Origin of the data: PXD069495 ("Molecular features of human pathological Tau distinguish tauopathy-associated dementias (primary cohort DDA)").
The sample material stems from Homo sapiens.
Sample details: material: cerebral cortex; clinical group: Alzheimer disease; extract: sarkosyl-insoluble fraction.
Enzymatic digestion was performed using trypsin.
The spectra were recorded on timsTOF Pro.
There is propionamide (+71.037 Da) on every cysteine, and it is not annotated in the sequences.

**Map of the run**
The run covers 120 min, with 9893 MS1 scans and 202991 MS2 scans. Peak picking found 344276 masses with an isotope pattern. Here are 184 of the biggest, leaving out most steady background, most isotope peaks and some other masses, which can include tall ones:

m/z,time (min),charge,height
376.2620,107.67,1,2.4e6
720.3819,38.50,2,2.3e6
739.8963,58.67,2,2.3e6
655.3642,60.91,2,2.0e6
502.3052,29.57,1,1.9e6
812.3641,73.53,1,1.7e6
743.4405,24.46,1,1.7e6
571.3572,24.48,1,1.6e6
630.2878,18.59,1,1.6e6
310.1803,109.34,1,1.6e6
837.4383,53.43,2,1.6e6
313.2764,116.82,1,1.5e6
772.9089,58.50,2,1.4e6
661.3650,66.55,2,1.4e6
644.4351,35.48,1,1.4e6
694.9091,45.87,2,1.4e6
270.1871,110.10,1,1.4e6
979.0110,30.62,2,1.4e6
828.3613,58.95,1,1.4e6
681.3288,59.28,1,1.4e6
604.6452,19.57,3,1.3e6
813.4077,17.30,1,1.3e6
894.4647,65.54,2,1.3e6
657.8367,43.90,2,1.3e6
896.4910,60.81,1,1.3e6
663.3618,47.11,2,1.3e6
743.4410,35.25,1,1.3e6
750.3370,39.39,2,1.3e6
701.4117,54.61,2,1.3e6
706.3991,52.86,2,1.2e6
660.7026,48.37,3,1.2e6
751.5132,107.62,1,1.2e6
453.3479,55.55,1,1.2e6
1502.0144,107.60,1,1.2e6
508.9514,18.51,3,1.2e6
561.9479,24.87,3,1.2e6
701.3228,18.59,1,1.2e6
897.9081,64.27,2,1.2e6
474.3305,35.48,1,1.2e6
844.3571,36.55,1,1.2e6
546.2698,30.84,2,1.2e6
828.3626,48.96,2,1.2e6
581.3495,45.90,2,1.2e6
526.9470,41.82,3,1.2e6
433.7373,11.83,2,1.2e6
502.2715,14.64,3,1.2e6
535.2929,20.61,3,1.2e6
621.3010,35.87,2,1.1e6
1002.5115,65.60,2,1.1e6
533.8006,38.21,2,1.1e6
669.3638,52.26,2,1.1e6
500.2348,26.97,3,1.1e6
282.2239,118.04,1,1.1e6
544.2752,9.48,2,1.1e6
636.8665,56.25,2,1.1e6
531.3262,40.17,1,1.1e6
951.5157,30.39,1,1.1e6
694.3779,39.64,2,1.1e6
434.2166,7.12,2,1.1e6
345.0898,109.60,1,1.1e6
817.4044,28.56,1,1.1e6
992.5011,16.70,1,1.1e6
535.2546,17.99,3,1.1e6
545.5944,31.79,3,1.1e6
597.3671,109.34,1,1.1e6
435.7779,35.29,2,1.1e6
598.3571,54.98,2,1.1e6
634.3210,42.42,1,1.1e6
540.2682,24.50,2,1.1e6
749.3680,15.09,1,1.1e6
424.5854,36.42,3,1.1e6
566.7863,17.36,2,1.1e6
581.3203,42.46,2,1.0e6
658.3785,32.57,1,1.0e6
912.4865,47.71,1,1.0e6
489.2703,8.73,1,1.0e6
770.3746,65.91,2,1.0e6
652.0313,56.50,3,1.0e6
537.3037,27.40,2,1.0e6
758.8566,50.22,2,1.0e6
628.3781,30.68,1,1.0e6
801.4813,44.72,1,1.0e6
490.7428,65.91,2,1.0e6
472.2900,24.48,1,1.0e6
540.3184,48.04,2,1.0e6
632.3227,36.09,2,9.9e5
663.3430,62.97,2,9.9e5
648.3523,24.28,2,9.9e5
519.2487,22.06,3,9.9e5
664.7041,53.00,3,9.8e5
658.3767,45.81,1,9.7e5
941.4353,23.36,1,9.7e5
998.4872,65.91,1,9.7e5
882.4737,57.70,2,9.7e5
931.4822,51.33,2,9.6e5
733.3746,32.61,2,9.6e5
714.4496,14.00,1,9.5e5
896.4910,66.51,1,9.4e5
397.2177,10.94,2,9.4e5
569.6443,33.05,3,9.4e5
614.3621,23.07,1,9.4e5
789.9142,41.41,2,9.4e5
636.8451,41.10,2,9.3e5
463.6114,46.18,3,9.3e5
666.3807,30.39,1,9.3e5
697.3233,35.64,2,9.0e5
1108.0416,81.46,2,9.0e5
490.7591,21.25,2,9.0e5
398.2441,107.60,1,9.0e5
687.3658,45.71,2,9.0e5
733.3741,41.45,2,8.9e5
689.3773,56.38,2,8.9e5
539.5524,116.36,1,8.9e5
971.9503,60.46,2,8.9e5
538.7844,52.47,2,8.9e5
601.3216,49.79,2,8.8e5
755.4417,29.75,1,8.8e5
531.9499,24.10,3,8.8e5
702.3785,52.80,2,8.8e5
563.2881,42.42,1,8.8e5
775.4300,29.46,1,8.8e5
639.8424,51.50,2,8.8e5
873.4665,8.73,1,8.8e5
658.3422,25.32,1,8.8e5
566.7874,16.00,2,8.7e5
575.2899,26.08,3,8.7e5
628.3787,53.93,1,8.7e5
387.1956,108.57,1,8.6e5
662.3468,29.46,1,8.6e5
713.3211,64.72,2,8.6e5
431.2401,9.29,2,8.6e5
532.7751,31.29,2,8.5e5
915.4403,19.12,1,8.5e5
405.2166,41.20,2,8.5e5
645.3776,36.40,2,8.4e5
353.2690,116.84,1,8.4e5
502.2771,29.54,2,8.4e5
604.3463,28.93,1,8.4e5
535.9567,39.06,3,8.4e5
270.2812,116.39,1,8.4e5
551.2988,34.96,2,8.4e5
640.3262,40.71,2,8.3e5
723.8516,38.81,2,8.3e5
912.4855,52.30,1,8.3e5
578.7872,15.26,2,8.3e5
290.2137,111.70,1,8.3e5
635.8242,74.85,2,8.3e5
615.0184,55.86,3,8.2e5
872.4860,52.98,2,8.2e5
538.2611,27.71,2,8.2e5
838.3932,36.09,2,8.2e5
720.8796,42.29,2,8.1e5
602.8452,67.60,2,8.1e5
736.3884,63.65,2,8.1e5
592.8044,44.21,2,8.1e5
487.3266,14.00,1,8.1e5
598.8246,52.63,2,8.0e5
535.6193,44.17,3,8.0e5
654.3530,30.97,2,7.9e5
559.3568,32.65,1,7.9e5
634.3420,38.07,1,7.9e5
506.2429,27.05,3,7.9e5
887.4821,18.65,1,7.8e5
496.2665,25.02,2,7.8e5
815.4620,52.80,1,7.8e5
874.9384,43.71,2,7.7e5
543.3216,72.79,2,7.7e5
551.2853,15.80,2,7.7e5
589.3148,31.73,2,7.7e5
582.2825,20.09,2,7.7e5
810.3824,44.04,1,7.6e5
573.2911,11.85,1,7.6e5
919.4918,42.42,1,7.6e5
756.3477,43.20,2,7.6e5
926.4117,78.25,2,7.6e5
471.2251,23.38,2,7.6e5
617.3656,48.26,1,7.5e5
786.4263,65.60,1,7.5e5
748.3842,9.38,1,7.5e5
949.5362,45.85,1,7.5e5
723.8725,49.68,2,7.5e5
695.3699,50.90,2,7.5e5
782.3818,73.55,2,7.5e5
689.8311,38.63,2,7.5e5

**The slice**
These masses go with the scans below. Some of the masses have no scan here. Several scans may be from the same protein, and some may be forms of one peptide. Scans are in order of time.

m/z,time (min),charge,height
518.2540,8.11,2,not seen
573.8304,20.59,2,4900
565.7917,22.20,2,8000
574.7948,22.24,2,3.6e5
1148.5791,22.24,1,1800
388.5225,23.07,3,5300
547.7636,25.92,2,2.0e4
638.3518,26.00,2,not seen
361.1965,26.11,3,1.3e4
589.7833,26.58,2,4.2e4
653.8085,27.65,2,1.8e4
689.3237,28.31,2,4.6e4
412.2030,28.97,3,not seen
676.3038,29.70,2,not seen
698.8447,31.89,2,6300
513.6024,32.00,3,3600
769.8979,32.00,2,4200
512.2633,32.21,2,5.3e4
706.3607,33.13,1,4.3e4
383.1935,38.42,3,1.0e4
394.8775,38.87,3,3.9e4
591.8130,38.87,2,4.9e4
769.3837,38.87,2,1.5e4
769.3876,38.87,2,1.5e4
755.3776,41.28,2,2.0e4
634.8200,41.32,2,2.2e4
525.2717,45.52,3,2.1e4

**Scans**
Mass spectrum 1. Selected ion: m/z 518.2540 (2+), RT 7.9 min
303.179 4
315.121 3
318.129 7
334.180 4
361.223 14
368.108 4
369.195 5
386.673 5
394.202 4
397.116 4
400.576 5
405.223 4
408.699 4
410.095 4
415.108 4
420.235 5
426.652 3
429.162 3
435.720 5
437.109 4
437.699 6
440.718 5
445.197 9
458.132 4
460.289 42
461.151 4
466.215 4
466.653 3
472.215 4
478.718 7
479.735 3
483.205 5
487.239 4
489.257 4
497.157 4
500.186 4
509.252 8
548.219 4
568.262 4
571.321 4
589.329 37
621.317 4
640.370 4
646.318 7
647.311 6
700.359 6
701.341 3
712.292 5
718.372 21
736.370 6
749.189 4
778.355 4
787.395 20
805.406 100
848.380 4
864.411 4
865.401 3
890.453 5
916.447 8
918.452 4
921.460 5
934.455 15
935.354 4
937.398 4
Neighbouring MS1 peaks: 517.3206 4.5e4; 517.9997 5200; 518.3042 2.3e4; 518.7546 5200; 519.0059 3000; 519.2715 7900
Candidate: TESEEVVSR
Confidence: 99%
Alternatives: none found
From: Prelamin-A/C (LMNA, P02545)
Annotation: 318.129 b3; 361.223 y3; 394.202 y7-H2O^2; 429.162 b4-H2O; 460.289 y4; 509.252 parent-H2O^2; 571.321 y5-H2O; 589.329 y5; 700.359 y6-H2O; 701.341 y6-NH3; 718.372 y6; 787.395 y7-H2O; 805.406 y7; 916.447 y8-H2O; 934.455 y8

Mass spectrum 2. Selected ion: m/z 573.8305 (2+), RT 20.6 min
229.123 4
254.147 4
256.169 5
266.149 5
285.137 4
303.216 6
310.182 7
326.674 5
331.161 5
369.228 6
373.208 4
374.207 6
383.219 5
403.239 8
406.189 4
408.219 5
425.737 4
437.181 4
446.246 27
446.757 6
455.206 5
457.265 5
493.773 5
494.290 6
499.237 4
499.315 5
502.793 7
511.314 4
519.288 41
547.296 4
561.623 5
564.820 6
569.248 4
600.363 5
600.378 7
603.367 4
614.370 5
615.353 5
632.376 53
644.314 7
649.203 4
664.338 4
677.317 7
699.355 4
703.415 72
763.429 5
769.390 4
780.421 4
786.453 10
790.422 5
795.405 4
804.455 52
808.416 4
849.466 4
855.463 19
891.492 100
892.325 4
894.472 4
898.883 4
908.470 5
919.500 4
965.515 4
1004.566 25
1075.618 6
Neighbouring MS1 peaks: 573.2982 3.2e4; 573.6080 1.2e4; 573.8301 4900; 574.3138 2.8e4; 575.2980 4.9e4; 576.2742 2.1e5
Candidate: AALSTALSEKR
Confidence: 99%
Alternatives: none found
From: Prelamin-A/C (LMNA, P02545)
Annotation: 256.169 b3; 303.216 y2; 373.208 int(ALST); 446.246 y8^2; 502.793 y9^2; 519.288 y4; 564.820 parent-H2O^2; 614.370 y5-H2O; 615.353 y5-NH3; 632.376 y5; 703.415 y6; 786.453 y7-H2O; 804.455 y7; 891.492 y8; 1004.566 y9; 1075.618 y10

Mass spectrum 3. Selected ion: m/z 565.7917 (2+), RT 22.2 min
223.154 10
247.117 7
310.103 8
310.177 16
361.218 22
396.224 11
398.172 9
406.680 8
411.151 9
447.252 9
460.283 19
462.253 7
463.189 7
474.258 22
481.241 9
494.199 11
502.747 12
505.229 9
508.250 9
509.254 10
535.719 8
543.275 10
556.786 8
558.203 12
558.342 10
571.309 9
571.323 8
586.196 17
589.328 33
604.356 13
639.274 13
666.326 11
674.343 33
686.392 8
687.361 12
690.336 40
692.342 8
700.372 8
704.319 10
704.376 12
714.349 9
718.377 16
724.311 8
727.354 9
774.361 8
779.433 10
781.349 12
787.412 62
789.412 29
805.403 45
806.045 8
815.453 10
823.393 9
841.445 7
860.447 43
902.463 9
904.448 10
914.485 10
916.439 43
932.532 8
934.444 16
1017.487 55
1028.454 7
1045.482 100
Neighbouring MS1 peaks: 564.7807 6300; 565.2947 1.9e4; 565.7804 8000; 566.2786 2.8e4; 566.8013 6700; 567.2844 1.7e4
Against scan 1, the neutral mass is about 95.08 Da heavier. Recurring here: that scan's y3, y4, y5, y6, y7 and y8.
Candidate: IT(-h2o)ESEEVVSR
Confidence: 80%
Alternatives: ITE(-h2o)SEEVVSR (10%)
From: Prelamin-A/C (LMNA, P02545)
Annotation under the best match: 361.218 y3; 460.283 y4; 509.254 y9^2; 556.786 parent-H2O^2; 571.323 y5-H2O; 589.328 y5; 700.372 y6-H2O; 718.377 y6; 805.403 y7; 916.439 y8-H2O; 934.444 y8; 1017.487 y9

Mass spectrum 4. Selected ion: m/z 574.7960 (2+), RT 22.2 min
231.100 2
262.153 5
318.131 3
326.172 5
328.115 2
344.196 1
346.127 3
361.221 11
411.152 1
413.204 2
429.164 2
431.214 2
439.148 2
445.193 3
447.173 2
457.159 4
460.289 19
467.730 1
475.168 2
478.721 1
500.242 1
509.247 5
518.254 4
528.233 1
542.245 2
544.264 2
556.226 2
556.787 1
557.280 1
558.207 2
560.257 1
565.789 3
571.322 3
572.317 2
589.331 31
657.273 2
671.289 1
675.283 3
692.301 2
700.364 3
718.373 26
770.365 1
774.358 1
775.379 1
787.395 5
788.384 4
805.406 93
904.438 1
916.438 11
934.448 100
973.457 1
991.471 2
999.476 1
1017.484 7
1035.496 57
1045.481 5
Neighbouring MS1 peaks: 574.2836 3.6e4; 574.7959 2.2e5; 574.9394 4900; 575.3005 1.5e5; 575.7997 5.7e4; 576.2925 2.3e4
Against scan 1, this peptide measures about 113.08 Da heavier. Shared peaks include that scan's y3, y4, y5, y6, y7 and y8. Moved by the same mass: that scan's b3 to 431.214 (b4 here).
Candidate: ITESEEVVSR
Confidence: 99%
Alternatives: none found
From: Prelamin-A/C (LMNA, P02545)
Annotation: 231.100 int(TE); 262.153 y2; 318.131 int(TES); 326.172 b3-H2O; 328.115 int(ESE-H2O); 344.196 y3-NH3; 346.127 int(ESE); 361.221 y3; 413.204 b4-H2O; 431.214 b4; 445.193 int(SEEV); 447.173 int(TESE); 460.289 y4; 467.730 y8^2; 475.168 int(ESEE); 509.247 y9-H2O^2; 518.254 y9^2; 542.245 b5-H2O; 560.257 b5; 565.789 parent-H2O^2; 571.322 y5-H2O; 589.331 y5; 671.289 b6-H2O; 700.364 y6-H2O; 718.373 y6; 770.365 b7-H2O; 787.395 y7-H2O; 788.384 y7-NH3; 805.406 y7; 916.438 y8-H2O; 934.448 y8; 1017.484 y9-H2O; 1035.496 y9

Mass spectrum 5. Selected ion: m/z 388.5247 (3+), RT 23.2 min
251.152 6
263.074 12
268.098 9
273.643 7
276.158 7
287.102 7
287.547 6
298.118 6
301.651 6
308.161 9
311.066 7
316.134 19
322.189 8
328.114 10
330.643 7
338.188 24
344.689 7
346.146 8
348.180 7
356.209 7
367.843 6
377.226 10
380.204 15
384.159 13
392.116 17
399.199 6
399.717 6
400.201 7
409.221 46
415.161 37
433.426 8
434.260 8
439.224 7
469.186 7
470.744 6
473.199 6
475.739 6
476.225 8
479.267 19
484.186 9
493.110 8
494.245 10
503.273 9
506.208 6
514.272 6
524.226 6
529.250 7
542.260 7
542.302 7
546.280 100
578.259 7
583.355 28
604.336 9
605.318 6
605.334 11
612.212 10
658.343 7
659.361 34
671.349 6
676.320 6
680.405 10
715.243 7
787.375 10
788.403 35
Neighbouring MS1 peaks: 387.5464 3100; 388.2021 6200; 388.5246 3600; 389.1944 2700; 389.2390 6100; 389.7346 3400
Candidate: LDM(ox)EIHAYR
Confidence: 99%
Alternatives: none found
From: Prelamin-A/C (LMNA, P02545)
Annotation: 273.643 y4^2; 322.189 int(IHA); 338.188 y2; 392.116 int(DM(ox)E); 409.221 y3; 529.250 y4-NH3; 546.280 y4; 659.361 y5; 788.403 y6

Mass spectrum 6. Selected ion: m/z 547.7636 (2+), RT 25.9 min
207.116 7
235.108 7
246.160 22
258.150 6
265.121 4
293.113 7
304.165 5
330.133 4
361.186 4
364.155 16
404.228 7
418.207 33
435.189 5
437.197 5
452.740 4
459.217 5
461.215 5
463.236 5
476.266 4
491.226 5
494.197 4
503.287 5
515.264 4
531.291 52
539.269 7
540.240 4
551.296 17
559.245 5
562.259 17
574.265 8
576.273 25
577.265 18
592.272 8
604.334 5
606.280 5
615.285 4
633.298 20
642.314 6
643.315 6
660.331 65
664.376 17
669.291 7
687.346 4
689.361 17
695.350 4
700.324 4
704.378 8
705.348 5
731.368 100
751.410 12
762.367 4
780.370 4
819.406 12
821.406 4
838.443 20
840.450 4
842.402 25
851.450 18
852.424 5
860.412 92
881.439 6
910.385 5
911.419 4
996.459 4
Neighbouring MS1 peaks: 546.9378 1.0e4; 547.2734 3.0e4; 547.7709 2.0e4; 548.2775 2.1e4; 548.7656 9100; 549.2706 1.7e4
Candidate: AYEAELGDAR
Confidence: 99%
Alternatives: none found
From: Prelamin-A/C (LMNA, P02545)
Annotation: 207.116 a2; 235.108 b2; 246.160 y2; 265.121 int(YE-CO); 293.113 int(YE); 330.133 int(EAE); 361.186 y3; 364.155 b3; 418.207 y4; 435.189 b4; 531.291 y5; 642.314 y6-H2O; 643.315 y6-NH3; 660.331 y6; 731.368 y7; 842.402 y8-H2O; 860.412 y8

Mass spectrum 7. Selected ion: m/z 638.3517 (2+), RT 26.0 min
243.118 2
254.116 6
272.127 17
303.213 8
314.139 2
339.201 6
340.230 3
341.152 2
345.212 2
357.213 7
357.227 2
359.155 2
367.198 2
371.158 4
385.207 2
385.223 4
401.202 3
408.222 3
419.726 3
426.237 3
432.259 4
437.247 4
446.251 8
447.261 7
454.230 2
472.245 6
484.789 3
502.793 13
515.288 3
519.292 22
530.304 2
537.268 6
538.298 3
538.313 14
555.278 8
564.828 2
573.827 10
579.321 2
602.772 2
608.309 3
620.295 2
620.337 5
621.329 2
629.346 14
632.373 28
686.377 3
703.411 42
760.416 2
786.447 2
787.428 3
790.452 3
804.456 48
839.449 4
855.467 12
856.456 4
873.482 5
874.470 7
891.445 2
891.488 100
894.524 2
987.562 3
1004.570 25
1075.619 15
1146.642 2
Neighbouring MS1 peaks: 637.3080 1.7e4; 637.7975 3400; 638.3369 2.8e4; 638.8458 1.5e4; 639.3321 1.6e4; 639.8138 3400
Relative to scan 2, this peptide measures about 129.04 Da heavier. The peaks in common include scan 2's y5, y6, y7, y8, y8^2, y9, y9^2 and y10. Moved by the same mass: that scan's b3 to 385.207 (b4 here).
Candidate: EAALSTALSEKR
Confidence: 99%
Alternatives: none found
From: Prelamin-A/C (LMNA, P02545)
Annotation: 254.116 b3-H2O; 272.127 b3; 303.213 y2; 357.213 a4; 367.198 b4-H2O; 385.207 b4; 401.202 int(ALSE); 432.259 y3; 437.247 y8-H2O^2; 446.251 y8^2; 454.230 b5-H2O; 472.245 b5; 502.793 y9^2; 519.292 y4; 538.313 y10^2; 555.278 b6-H2O; 564.828 y11-H2O^2; 573.827 y11^2; 629.346 parent-H2O^2; 632.373 y5; 686.377 y6-NH3; 703.411 y6; 786.447 y7-H2O; 787.428 y7-NH3; 804.456 y7; 873.482 y8-H2O; 874.470 y8-NH3; 891.488 y8; 987.562 y9-NH3; 1004.570 y9; 1075.619 y10; 1146.642 y11

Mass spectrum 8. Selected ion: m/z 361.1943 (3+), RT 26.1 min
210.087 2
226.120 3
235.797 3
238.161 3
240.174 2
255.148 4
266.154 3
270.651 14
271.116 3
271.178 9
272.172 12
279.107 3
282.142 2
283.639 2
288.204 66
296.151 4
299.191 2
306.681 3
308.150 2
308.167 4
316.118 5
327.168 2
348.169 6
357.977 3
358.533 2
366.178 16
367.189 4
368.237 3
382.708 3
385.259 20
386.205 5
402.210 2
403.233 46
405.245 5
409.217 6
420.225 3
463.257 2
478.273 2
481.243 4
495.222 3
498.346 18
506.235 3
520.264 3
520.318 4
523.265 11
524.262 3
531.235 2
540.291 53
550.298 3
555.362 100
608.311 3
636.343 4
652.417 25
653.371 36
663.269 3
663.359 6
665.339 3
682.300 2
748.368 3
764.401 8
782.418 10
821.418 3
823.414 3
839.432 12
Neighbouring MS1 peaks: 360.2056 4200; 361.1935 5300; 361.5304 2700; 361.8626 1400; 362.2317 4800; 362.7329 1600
Candidate: LEGELHDLR
Confidence: 99%
Alternatives: none found
From: Prelamin-A/C (LMNA, P02545)
Annotation: 270.651 y4^2; 271.178 y2-NH3; 282.142 b3-H2O; 288.204 y2; 366.178 int(LHD); 382.708 y6-H2O^2; 386.205 y3-NH3; 403.233 y3; 420.225 y7^2; 495.222 int(ELHD); 523.265 y4-NH3; 540.291 y4; 636.343 y5-NH3; 653.371 y5; 764.401 y6-H2O; 782.418 y6; 821.418 y7-H2O; 839.432 y7

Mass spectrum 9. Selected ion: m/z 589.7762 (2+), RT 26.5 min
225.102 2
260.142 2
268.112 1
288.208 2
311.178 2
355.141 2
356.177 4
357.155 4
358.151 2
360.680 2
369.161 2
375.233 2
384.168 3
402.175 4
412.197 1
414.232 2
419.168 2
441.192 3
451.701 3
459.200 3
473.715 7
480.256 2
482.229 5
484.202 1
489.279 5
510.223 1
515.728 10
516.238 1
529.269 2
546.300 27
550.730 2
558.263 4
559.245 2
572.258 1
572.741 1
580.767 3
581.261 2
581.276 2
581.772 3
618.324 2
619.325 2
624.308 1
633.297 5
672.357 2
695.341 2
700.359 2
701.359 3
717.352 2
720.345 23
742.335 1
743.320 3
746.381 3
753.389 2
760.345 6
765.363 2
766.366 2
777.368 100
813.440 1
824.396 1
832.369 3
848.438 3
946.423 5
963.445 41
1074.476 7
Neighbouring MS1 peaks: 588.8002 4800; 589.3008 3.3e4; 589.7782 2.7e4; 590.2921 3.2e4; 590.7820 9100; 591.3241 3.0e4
Candidate: NTWGCGNSLR
Confidence: 99%
Alternatives: none found
From: Prelamin-A/C (LMNA, P02545)
Annotation: 288.208 y2; 360.680 y6^2; 375.233 y3; 384.168 b3-H2O; 402.175 b3; 441.192 b4-H2O; 459.200 b4; 473.715 y8-NH3^2; 482.229 y8^2; 489.279 y4; 529.269 y5-NH3; 546.300 y5; 580.767 parent-H2O^2; 581.261 parent-NH3^2; 720.345 y6; 760.345 y7-NH3; 777.368 y7; 946.423 y8-NH3; 963.445 y8

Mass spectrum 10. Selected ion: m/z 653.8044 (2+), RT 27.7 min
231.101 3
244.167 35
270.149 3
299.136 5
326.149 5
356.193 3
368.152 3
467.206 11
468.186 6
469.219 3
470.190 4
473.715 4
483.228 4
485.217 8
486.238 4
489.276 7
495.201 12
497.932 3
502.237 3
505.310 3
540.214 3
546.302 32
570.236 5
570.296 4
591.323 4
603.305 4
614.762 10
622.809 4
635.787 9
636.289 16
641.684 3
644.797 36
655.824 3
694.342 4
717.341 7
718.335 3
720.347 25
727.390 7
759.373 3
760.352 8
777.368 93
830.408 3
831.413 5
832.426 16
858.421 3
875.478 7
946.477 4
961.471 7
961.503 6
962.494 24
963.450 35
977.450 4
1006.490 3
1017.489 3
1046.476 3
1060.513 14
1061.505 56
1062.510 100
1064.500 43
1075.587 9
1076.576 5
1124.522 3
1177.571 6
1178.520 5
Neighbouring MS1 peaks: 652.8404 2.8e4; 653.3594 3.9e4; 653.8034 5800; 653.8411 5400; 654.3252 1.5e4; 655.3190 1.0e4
Relative to scan 9, the neutral mass is about 128.06 Da heavier. Shared peaks include scan 9's y4, y5, y6, y7 and y8.
Candidate: QNTWGCGNSLR
Confidence: 99%
Alternatives: none found
From: Prelamin-A/C (LMNA, P02545)
Annotation: 326.149 b3-H2O; 473.715 y8-NH3^2; 489.276 y4; 546.302 y5; 570.236 b5-NH3; 644.797 parent-H2O^2; 720.347 y6; 760.352 y7-NH3; 777.368 y7; 963.450 y8; 1046.476 y9-H2O; 1064.500 y9

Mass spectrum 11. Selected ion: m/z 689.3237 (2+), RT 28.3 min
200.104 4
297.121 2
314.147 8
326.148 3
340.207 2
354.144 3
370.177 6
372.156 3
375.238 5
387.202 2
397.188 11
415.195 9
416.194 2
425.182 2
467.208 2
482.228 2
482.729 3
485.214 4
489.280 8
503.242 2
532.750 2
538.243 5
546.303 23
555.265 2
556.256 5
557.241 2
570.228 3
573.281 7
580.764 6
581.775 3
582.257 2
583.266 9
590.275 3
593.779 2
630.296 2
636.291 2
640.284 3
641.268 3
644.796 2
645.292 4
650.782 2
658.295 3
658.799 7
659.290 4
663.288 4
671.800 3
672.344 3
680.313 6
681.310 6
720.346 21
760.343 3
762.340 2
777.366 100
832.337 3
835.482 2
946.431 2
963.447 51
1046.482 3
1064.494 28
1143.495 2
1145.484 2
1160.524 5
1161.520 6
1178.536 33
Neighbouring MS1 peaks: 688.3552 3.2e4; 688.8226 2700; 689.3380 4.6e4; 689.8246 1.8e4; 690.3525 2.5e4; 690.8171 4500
Against scan 10, this peptide measures about 71.04 Da heavier. Recurring here: scan 10's y4, y5, y6, y7, y8 and y9.
Candidate: AQNTWGCGNSLR
Confidence: 99%
Alternatives: none found
From: Prelamin-A/C (LMNA, P02545)
Annotation: 200.104 b2; 297.121 b3-NH3; 314.147 b3; 375.238 y3; 387.202 a4; 397.188 b4-H2O; 415.195 b4; 482.228 y8^2; 489.280 y4; 532.750 y9^2; 546.303 y5; 580.764 y10-H2O^2; 583.266 b5-H2O; 630.296 a6; 640.284 b6-H2O; 641.268 b6-NH3; 644.796 y11-H2O^2; 645.292 y11-NH3^2; 658.295 b6; 680.313 parent-H2O^2; 720.346 y6; 760.343 y7-NH3; 777.366 y7; 832.337 b7; 946.431 y8-NH3; 963.447 y8; 1046.482 y9-H2O; 1064.494 y9; 1160.524 y10-H2O; 1161.520 y10-NH3; 1178.536 y10

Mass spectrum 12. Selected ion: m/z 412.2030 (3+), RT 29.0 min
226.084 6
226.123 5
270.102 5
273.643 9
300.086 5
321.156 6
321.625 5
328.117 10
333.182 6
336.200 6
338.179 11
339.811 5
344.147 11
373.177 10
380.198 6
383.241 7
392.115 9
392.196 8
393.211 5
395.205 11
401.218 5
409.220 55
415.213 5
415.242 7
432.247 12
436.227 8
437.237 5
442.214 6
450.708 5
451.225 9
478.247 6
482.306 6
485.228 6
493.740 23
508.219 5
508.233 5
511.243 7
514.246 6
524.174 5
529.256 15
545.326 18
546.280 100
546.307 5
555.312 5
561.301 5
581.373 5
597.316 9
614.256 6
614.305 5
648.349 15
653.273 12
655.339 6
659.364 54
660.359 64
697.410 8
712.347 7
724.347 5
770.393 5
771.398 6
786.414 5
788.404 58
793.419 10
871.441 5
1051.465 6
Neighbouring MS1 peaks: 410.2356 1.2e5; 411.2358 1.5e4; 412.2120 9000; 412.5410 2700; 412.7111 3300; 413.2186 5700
Relative to scan 5, the neutral mass is about 71.03 Da heavier. Shared peaks include that scan's y2, y3, y4, y4^2, y5 and y6.
Candidate: ALDM(ox)EIHAYR
Confidence: 99%
Alternatives: none found
From: Prelamin-A/C (LMNA, P02545)
Annotation: 273.643 y4^2; 321.156 y2-NH3; 338.179 y2; 392.115 int(DM(ox)E); 392.196 y3-NH3; 409.220 y3; 529.256 y4-NH3; 546.280 y4; 659.364 y5; 770.393 y6-H2O; 788.404 y6; 871.441 y7-CH4SO

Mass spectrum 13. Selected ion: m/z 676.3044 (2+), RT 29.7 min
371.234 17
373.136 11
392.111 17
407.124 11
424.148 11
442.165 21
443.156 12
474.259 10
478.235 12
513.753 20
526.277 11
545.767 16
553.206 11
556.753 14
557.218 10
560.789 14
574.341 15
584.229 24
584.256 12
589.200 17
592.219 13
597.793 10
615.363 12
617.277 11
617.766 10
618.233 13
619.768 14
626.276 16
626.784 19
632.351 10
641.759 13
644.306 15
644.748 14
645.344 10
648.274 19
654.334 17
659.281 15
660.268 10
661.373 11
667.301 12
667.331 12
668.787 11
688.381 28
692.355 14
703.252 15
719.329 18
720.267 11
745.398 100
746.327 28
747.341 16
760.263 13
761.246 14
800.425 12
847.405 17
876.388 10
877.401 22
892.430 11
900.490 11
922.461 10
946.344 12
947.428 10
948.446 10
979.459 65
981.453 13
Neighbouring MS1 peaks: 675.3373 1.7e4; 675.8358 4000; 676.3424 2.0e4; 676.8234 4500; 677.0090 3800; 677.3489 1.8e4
Candidate: EDQSM(ox)GNWQIK
Confidence: 99%
Alternatives: none found
From: Prelamin-A/C (LMNA, P02545)
Annotation: 371.234 y3-NH3; 373.136 b3; 442.165 b4-H2O; 574.341 y4; 589.200 b5-H2O; 644.306 parent-CH4SO^2; 667.301 parent-H2O^2; 688.381 y5; 745.398 y6; 760.263 b7-H2O; 761.246 b7-NH3; 892.430 y7; 946.344 b8-H2O; 979.459 y8

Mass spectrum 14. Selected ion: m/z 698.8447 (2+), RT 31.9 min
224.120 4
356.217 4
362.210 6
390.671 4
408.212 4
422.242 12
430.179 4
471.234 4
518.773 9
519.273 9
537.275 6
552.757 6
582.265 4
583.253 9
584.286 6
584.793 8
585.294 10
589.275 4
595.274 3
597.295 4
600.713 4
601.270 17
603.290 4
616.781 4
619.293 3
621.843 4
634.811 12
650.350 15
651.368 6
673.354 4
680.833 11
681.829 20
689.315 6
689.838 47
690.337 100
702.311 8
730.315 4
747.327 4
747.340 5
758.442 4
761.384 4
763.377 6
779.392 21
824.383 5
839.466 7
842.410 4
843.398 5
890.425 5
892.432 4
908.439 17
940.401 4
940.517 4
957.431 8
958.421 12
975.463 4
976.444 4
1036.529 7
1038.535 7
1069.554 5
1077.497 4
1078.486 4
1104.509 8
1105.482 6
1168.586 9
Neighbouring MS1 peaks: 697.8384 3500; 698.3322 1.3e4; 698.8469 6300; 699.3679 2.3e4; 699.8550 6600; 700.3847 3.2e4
Candidate: QTMKEELDFQK
Confidence: 99%
Alternatives: none found
From: Prelamin-A/C (LMNA, P02545)
Annotation: 422.242 y3; 471.234 b4-H2O; 518.773 y8^2; 519.273 y8^2 M+1; 537.275 y4; 552.757 b9-H2O^2; 584.286 y9^2; 601.270 b5-NH3; 616.781 b10-H2O^2; 634.811 y10^2; 650.350 y5; 689.838 parent-H2O^2; 690.337 parent-NH3^2; 730.315 b6-NH3; 747.340 b6; 761.384 y6-H2O; 779.392 y6; 842.410 b7-H2O; 843.398 b7-NH3; 890.425 y7-H2O; 908.439 y7; 957.431 b8-H2O; 958.421 b8-NH3; 975.463 b8; 1036.529 y8; 1104.509 b9-H2O; 1105.482 b9-NH3

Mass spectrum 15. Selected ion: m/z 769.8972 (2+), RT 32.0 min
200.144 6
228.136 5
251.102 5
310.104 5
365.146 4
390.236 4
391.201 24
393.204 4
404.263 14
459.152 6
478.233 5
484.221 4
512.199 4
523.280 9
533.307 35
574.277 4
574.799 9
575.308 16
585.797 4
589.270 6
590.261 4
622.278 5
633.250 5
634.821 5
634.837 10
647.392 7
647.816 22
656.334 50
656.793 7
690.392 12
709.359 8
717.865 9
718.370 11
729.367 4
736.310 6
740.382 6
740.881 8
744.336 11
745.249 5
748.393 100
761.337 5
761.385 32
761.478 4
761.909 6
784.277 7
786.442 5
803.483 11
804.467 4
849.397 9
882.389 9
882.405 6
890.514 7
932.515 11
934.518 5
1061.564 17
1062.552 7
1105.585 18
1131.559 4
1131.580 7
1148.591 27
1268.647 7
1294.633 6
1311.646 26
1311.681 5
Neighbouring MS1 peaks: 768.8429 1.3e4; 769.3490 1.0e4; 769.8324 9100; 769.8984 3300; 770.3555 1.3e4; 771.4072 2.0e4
Candidate: NIYSEELR(cit)ETKR
Confidence: 90%
Alternatives: none found
From: Prelamin-A/C (LMNA, P02545)
Annotation: 228.136 b2; 251.102 int(YS); 391.201 b3; 404.263 y3; 478.233 b4; 533.307 y4; 574.799 y9^2; 589.270 b5-H2O; 647.816 y10-NH3^2; 656.334 y10^2; 690.392 y5; 736.310 b6; 761.385 parent-NH3^2; 786.442 y6-NH3; 803.483 y6; 849.397 b7; 932.515 y7; 1061.564 y8; 1131.559 y9-NH3; 1148.591 y9; 1294.633 y10-NH3; 1311.646 y10

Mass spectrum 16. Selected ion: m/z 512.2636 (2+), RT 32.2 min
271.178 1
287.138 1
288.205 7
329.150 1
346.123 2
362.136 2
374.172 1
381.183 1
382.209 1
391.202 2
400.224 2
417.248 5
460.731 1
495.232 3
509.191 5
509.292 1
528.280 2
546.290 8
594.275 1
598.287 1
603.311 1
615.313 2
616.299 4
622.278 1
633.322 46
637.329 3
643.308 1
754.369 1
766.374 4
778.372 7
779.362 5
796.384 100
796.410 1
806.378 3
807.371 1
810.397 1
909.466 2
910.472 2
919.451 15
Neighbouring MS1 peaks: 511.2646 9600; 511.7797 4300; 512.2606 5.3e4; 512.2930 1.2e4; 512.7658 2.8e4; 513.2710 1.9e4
Against scan 15, the neutral mass is about 515.27 Da lighter. The peaks in common include scan 15's b3. Shifted by that mass: that scan's y7 to 417.248 (y3 here), y8 to 546.290 (y4 here), y9 to 633.322 (y5 here), y10 to 796.384 (y6 here).
Candidate: NIYSEELR
Confidence: 99%
Alternatives: none found
From: Prelamin-A/C (LMNA, P02545)
Annotation: 271.178 y2-NH3; 288.205 y2; 346.123 int(SEE); 374.172 b3-NH3; 391.202 b3; 400.224 y3-NH3; 417.248 y3; 509.191 int(YSEE); 528.280 y4-H2O; 546.290 y4; 615.313 y5-H2O; 616.299 y5-NH3; 633.322 y5; 778.372 y6-H2O; 779.362 y6-NH3; 796.384 y6; 909.466 y7

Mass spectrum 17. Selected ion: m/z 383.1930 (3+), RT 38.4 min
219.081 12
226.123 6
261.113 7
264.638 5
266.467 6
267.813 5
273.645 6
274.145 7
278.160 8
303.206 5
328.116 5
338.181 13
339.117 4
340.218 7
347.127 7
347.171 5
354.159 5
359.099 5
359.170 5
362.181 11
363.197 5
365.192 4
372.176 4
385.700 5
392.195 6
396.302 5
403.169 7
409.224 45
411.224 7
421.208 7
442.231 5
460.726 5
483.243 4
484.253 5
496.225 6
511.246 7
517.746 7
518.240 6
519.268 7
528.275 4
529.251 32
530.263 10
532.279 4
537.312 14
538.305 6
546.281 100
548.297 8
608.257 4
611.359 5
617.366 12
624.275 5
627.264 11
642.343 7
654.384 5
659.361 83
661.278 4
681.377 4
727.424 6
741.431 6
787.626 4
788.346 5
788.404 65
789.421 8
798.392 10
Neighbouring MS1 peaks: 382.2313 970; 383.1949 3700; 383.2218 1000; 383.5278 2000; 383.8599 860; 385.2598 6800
Compared with scan 5, the neutral mass is about 16.00 Da lighter. Recurring here: scan 5's y2, y3, y4, y4^2, y5 and y6.
Candidate: LDMEIHAYR
Confidence: 99%
Alternatives: none found
From: Prelamin-A/C (LMNA, P02545)
Annotation: 273.645 y4^2; 338.181 y2; 385.700 y6-H2O^2; 392.195 y3-NH3; 409.224 y3; 517.746 y8^2; 529.251 y4-NH3; 546.281 y4; 642.343 y5-NH3; 659.361 y5; 788.404 y6

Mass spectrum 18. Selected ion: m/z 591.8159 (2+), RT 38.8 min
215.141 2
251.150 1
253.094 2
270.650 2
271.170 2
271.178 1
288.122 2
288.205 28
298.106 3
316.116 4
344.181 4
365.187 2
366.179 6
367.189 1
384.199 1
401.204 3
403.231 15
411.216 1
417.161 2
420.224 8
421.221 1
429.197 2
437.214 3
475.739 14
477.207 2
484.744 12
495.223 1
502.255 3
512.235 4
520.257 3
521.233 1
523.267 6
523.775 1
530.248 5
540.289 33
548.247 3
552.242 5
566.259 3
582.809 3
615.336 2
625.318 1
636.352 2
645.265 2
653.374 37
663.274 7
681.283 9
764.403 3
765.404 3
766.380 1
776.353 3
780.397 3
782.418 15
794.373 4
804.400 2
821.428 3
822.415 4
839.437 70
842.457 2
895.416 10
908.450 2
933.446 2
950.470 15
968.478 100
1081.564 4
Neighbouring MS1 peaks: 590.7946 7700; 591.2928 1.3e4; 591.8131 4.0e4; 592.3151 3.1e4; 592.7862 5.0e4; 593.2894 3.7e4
Relative to scan 8, the neutral mass is about 101.06 Da heavier. Shared peaks include scan 8's y2, y3, y4, y5, y6, y7 and y7^2.
Candidate: TLEGELHDLR
Confidence: 99%
Alternatives: none found
From: Prelamin-A/C (LMNA, P02545)
Annotation: 215.141 b2; 251.150 int(LH); 253.094 int(HD); 271.178 y2-NH3; 288.205 y2; 298.106 int(EGE-H2O); 316.116 int(EGE); 344.181 b3; 366.179 int(LHD); 401.204 b4; 403.231 y3; 411.216 y7-H2O^2; 420.224 y7^2; 429.197 int(LEGE); 437.214 int(GELH); 475.739 y8-H2O^2; 484.744 y8^2; 495.223 int(ELHD); 502.255 a5; 512.235 b5-H2O; 523.267 y4-NH3; 530.248 b5; 540.289 y4; 582.809 parent-H2O^2; 625.318 b6-H2O; 636.352 y5-NH3; 653.374 y5; 764.403 y6-H2O; 780.397 b7; 782.418 y6; 821.428 y7-H2O; 822.415 y7-NH3; 839.437 y7; 895.416 b8; 950.470 y8-H2O; 968.478 y8; 1081.564 y9

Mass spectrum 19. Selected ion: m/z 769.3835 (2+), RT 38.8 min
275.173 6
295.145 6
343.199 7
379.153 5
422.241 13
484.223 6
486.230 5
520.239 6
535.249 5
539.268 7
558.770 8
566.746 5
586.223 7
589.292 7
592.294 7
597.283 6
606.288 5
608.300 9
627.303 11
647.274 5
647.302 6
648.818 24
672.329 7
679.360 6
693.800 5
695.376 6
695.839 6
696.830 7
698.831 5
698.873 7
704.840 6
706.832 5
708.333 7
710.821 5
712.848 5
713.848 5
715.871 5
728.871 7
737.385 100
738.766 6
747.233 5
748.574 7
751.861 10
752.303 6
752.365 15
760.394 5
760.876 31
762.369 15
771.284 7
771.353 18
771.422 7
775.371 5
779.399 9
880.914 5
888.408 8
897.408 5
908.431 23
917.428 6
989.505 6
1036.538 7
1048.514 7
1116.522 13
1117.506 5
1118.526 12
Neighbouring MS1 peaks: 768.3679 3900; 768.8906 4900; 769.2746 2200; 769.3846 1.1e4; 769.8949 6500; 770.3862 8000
Candidate: no peptide assigned

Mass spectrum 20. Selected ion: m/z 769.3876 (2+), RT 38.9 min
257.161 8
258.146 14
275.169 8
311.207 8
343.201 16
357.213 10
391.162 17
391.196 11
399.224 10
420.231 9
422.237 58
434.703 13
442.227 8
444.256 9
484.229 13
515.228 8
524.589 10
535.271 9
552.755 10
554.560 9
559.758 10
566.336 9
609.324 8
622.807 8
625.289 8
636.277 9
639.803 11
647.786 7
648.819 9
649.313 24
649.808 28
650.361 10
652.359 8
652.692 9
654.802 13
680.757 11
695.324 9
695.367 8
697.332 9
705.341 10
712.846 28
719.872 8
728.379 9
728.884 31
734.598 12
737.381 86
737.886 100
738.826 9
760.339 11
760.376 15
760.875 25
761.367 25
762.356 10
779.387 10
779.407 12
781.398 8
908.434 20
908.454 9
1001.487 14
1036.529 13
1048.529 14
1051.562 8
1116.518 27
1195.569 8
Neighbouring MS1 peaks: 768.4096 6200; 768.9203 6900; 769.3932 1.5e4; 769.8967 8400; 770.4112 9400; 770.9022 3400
Candidate: (fo)-LQTMKEELDFQK
Confidence: 40%
Alternatives: LQT(fo)MKEELDFQK (15%)
From: Prelamin-A/C (LMNA, P02545), if the peptide is right
Annotation under the best match: 257.161 y2-H2O; 258.146 y2-NH3; 275.169 y2; 343.201 a3; 391.162 int(DFQ); 422.237 y3; 484.229 b4-H2O; 650.361 y5; 760.376 parent-H2O^2; 760.875 parent-NH3^2; 761.367 y6-H2O; 762.356 y6-NH3; 779.387 y6; 908.434 y7; 1001.487 b8; 1036.529 y8; 1116.518 b9

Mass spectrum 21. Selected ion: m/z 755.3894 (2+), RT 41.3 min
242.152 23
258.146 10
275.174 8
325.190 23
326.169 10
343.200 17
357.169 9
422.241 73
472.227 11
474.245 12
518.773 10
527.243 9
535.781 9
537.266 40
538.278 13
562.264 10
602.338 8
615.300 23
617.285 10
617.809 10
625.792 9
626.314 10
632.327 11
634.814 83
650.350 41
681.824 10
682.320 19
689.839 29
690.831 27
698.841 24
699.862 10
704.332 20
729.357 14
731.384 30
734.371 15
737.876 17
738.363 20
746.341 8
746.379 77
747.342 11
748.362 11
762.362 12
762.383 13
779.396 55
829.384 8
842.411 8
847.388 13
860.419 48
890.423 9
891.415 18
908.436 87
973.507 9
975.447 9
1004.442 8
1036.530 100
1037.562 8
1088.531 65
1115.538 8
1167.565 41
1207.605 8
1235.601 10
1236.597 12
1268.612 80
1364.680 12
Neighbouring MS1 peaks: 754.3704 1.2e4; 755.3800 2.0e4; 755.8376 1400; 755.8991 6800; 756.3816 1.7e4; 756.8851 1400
Against scan 14, the neutral mass is about 113.09 Da heavier. The peaks in common include that scan's y3, y4, y5, y6, y7, y8, y8^2 and y10^2. Moved by the same mass: scan 14's b6 to 860.419 (b7 here), b8 to 1088.531 (b9 here).
Candidate: LQTMKEELDFQK
Confidence: 99%
Alternatives: none found
From: Prelamin-A/C (LMNA, P02545)
Annotation: 242.152 b2; 258.146 y2-NH3; 275.174 y2; 325.190 b3-H2O; 326.169 b3-NH3; 343.200 b3; 422.241 y3; 474.245 b4; 518.773 y8^2; 537.266 y4; 602.338 b5; 634.814 y10^2; 650.350 y5; 682.320 b11^2; 689.839 y11-H2O^2; 698.841 y11^2; 731.384 b6; 746.379 parent-H2O^2; 762.362 y6-NH3; 779.396 y6; 842.411 b7-H2O; 860.419 b7; 890.423 y7-H2O; 891.415 y7-NH3; 908.436 y7; 973.507 b8; 1036.530 y8; 1088.531 b9; 1167.565 y9; 1207.605 a10; 1235.601 b10; 1236.597 b10 M+1; 1268.612 y10

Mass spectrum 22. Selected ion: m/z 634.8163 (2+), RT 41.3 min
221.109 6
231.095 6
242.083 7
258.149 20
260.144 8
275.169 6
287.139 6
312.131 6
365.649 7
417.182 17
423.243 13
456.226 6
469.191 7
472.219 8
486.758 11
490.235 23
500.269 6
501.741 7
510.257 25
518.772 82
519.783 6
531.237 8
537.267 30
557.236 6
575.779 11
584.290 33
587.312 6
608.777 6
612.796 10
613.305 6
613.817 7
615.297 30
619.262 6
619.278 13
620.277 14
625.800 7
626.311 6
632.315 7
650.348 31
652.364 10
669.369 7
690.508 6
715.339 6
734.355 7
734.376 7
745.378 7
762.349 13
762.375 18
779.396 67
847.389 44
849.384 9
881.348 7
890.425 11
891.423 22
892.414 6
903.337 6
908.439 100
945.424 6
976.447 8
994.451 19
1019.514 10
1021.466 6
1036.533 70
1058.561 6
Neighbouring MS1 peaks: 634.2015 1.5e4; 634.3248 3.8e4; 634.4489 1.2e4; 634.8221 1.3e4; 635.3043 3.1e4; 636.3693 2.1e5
Against scan 14, this peptide measures about 128.06 Da lighter. Recurring here: scan 14's y4, y5, y6, y7, y8, y8^2 and y9^2. Shifted by that mass: scan 14's b6 to 619.278 (b5 here), b8 to 847.389 (b7 here).
Candidate: TMKEELDFQK
Confidence: 99%
Alternatives: none found
From: Prelamin-A/C (LMNA, P02545)
Annotation: 258.149 y2-NH3; 260.144 int(MK); 275.169 y2; 472.219 b4-H2O; 490.235 b4; 500.269 int(KEEL); 510.257 y8-NH3^2; 518.772 y8^2; 537.267 y4; 575.779 y9-NH3^2; 584.290 y9^2; 619.278 b5; 650.348 y5; 715.339 b6-NH3; 762.375 y6-NH3; 779.396 y6; 847.389 b7; 890.425 y7-H2O; 908.439 y7; 976.447 b8-H2O; 994.451 b8; 1019.514 y8-NH3; 1036.533 y8

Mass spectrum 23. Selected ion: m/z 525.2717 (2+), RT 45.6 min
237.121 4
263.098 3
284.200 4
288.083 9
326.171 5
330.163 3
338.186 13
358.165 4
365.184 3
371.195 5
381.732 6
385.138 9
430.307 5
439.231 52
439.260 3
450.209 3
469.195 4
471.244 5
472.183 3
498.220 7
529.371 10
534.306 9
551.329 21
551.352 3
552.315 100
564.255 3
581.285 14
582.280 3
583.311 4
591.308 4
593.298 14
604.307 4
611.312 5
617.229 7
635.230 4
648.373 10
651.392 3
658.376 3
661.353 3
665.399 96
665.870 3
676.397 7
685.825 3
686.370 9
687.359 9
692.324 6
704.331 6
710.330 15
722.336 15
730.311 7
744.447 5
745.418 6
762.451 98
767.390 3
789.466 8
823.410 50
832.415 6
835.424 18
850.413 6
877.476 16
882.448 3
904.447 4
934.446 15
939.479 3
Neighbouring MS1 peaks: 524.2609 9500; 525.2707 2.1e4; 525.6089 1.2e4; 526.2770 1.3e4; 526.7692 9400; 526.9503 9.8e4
Candidate: GDDPLLTYR
Confidence: 99%
Alternatives: none found
From: Prelamin-A/C (LMNA, P02545)
Annotation: 288.083 b3; 326.171 int(DPL); 338.186 y2; 381.732 y6^2; 385.138 b4; 439.231 y3; 498.220 b5; 534.306 y4-H2O; 552.315 y4; 593.298 b6-H2O; 648.373 y5-NH3; 665.399 y5; 744.447 y6-H2O; 762.451 y6; 877.476 y7

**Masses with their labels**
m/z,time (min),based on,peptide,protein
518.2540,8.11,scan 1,TESEEVVSR,LMNA
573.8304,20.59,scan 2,AALSTALSEKR,LMNA
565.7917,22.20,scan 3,IT(-h2o)ESEEVVSR (site uncertain),LMNA
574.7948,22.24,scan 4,ITESEEVVSR,LMNA
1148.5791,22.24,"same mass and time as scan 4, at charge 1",ITESEEVVSR,LMNA
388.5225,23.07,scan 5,LDM(ox)EIHAYR,LMNA
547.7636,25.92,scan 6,AYEAELGDAR,LMNA
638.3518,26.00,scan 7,EAALSTALSEKR,LMNA
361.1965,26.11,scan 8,LEGELHDLR,LMNA
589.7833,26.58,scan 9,NTWGCGNSLR,LMNA
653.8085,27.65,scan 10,QNTWGCGNSLR,LMNA
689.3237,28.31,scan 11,AQNTWGCGNSLR,LMNA
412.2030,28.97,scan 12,ALDM(ox)EIHAYR,LMNA
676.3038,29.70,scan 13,EDQSM(ox)GNWQIK,LMNA
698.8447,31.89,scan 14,QTMKEELDFQK,LMNA
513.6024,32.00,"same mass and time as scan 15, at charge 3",NIYSEELR(cit)ETKR,LMNA
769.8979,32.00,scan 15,NIYSEELR(cit)ETKR,LMNA
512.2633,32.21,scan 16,NIYSEELR,LMNA
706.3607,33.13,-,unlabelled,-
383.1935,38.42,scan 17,LDMEIHAYR,LMNA
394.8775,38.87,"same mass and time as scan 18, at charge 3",TLEGELHDLR,LMNA
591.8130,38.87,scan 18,TLEGELHDLR,LMNA
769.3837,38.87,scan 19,unlabelled,-
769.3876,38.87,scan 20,(fo)-LQTMKEELDFQK (only a guess),"LMNA, if the peptide is right"
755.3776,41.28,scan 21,LQTMKEELDFQK,LMNA
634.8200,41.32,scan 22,TMKEELDFQK,LMNA
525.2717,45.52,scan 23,GDDPLLTYR,LMNA

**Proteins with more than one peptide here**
- Scans 1, 2, 3, 4, 5, 6, 7, 8, 9, 10, 11, 12, 13, 14, 15, 16, 17, 18, 21, 22 and 23: 19 peptides of Prelamin-A/C (LMNA, P02545). These scans cover residues 63-72, 80-89, 145-166, 197-220, 368-377, 460-470, 474-482 and 516-527 of its 664 residues. Scan 20 may belong here too.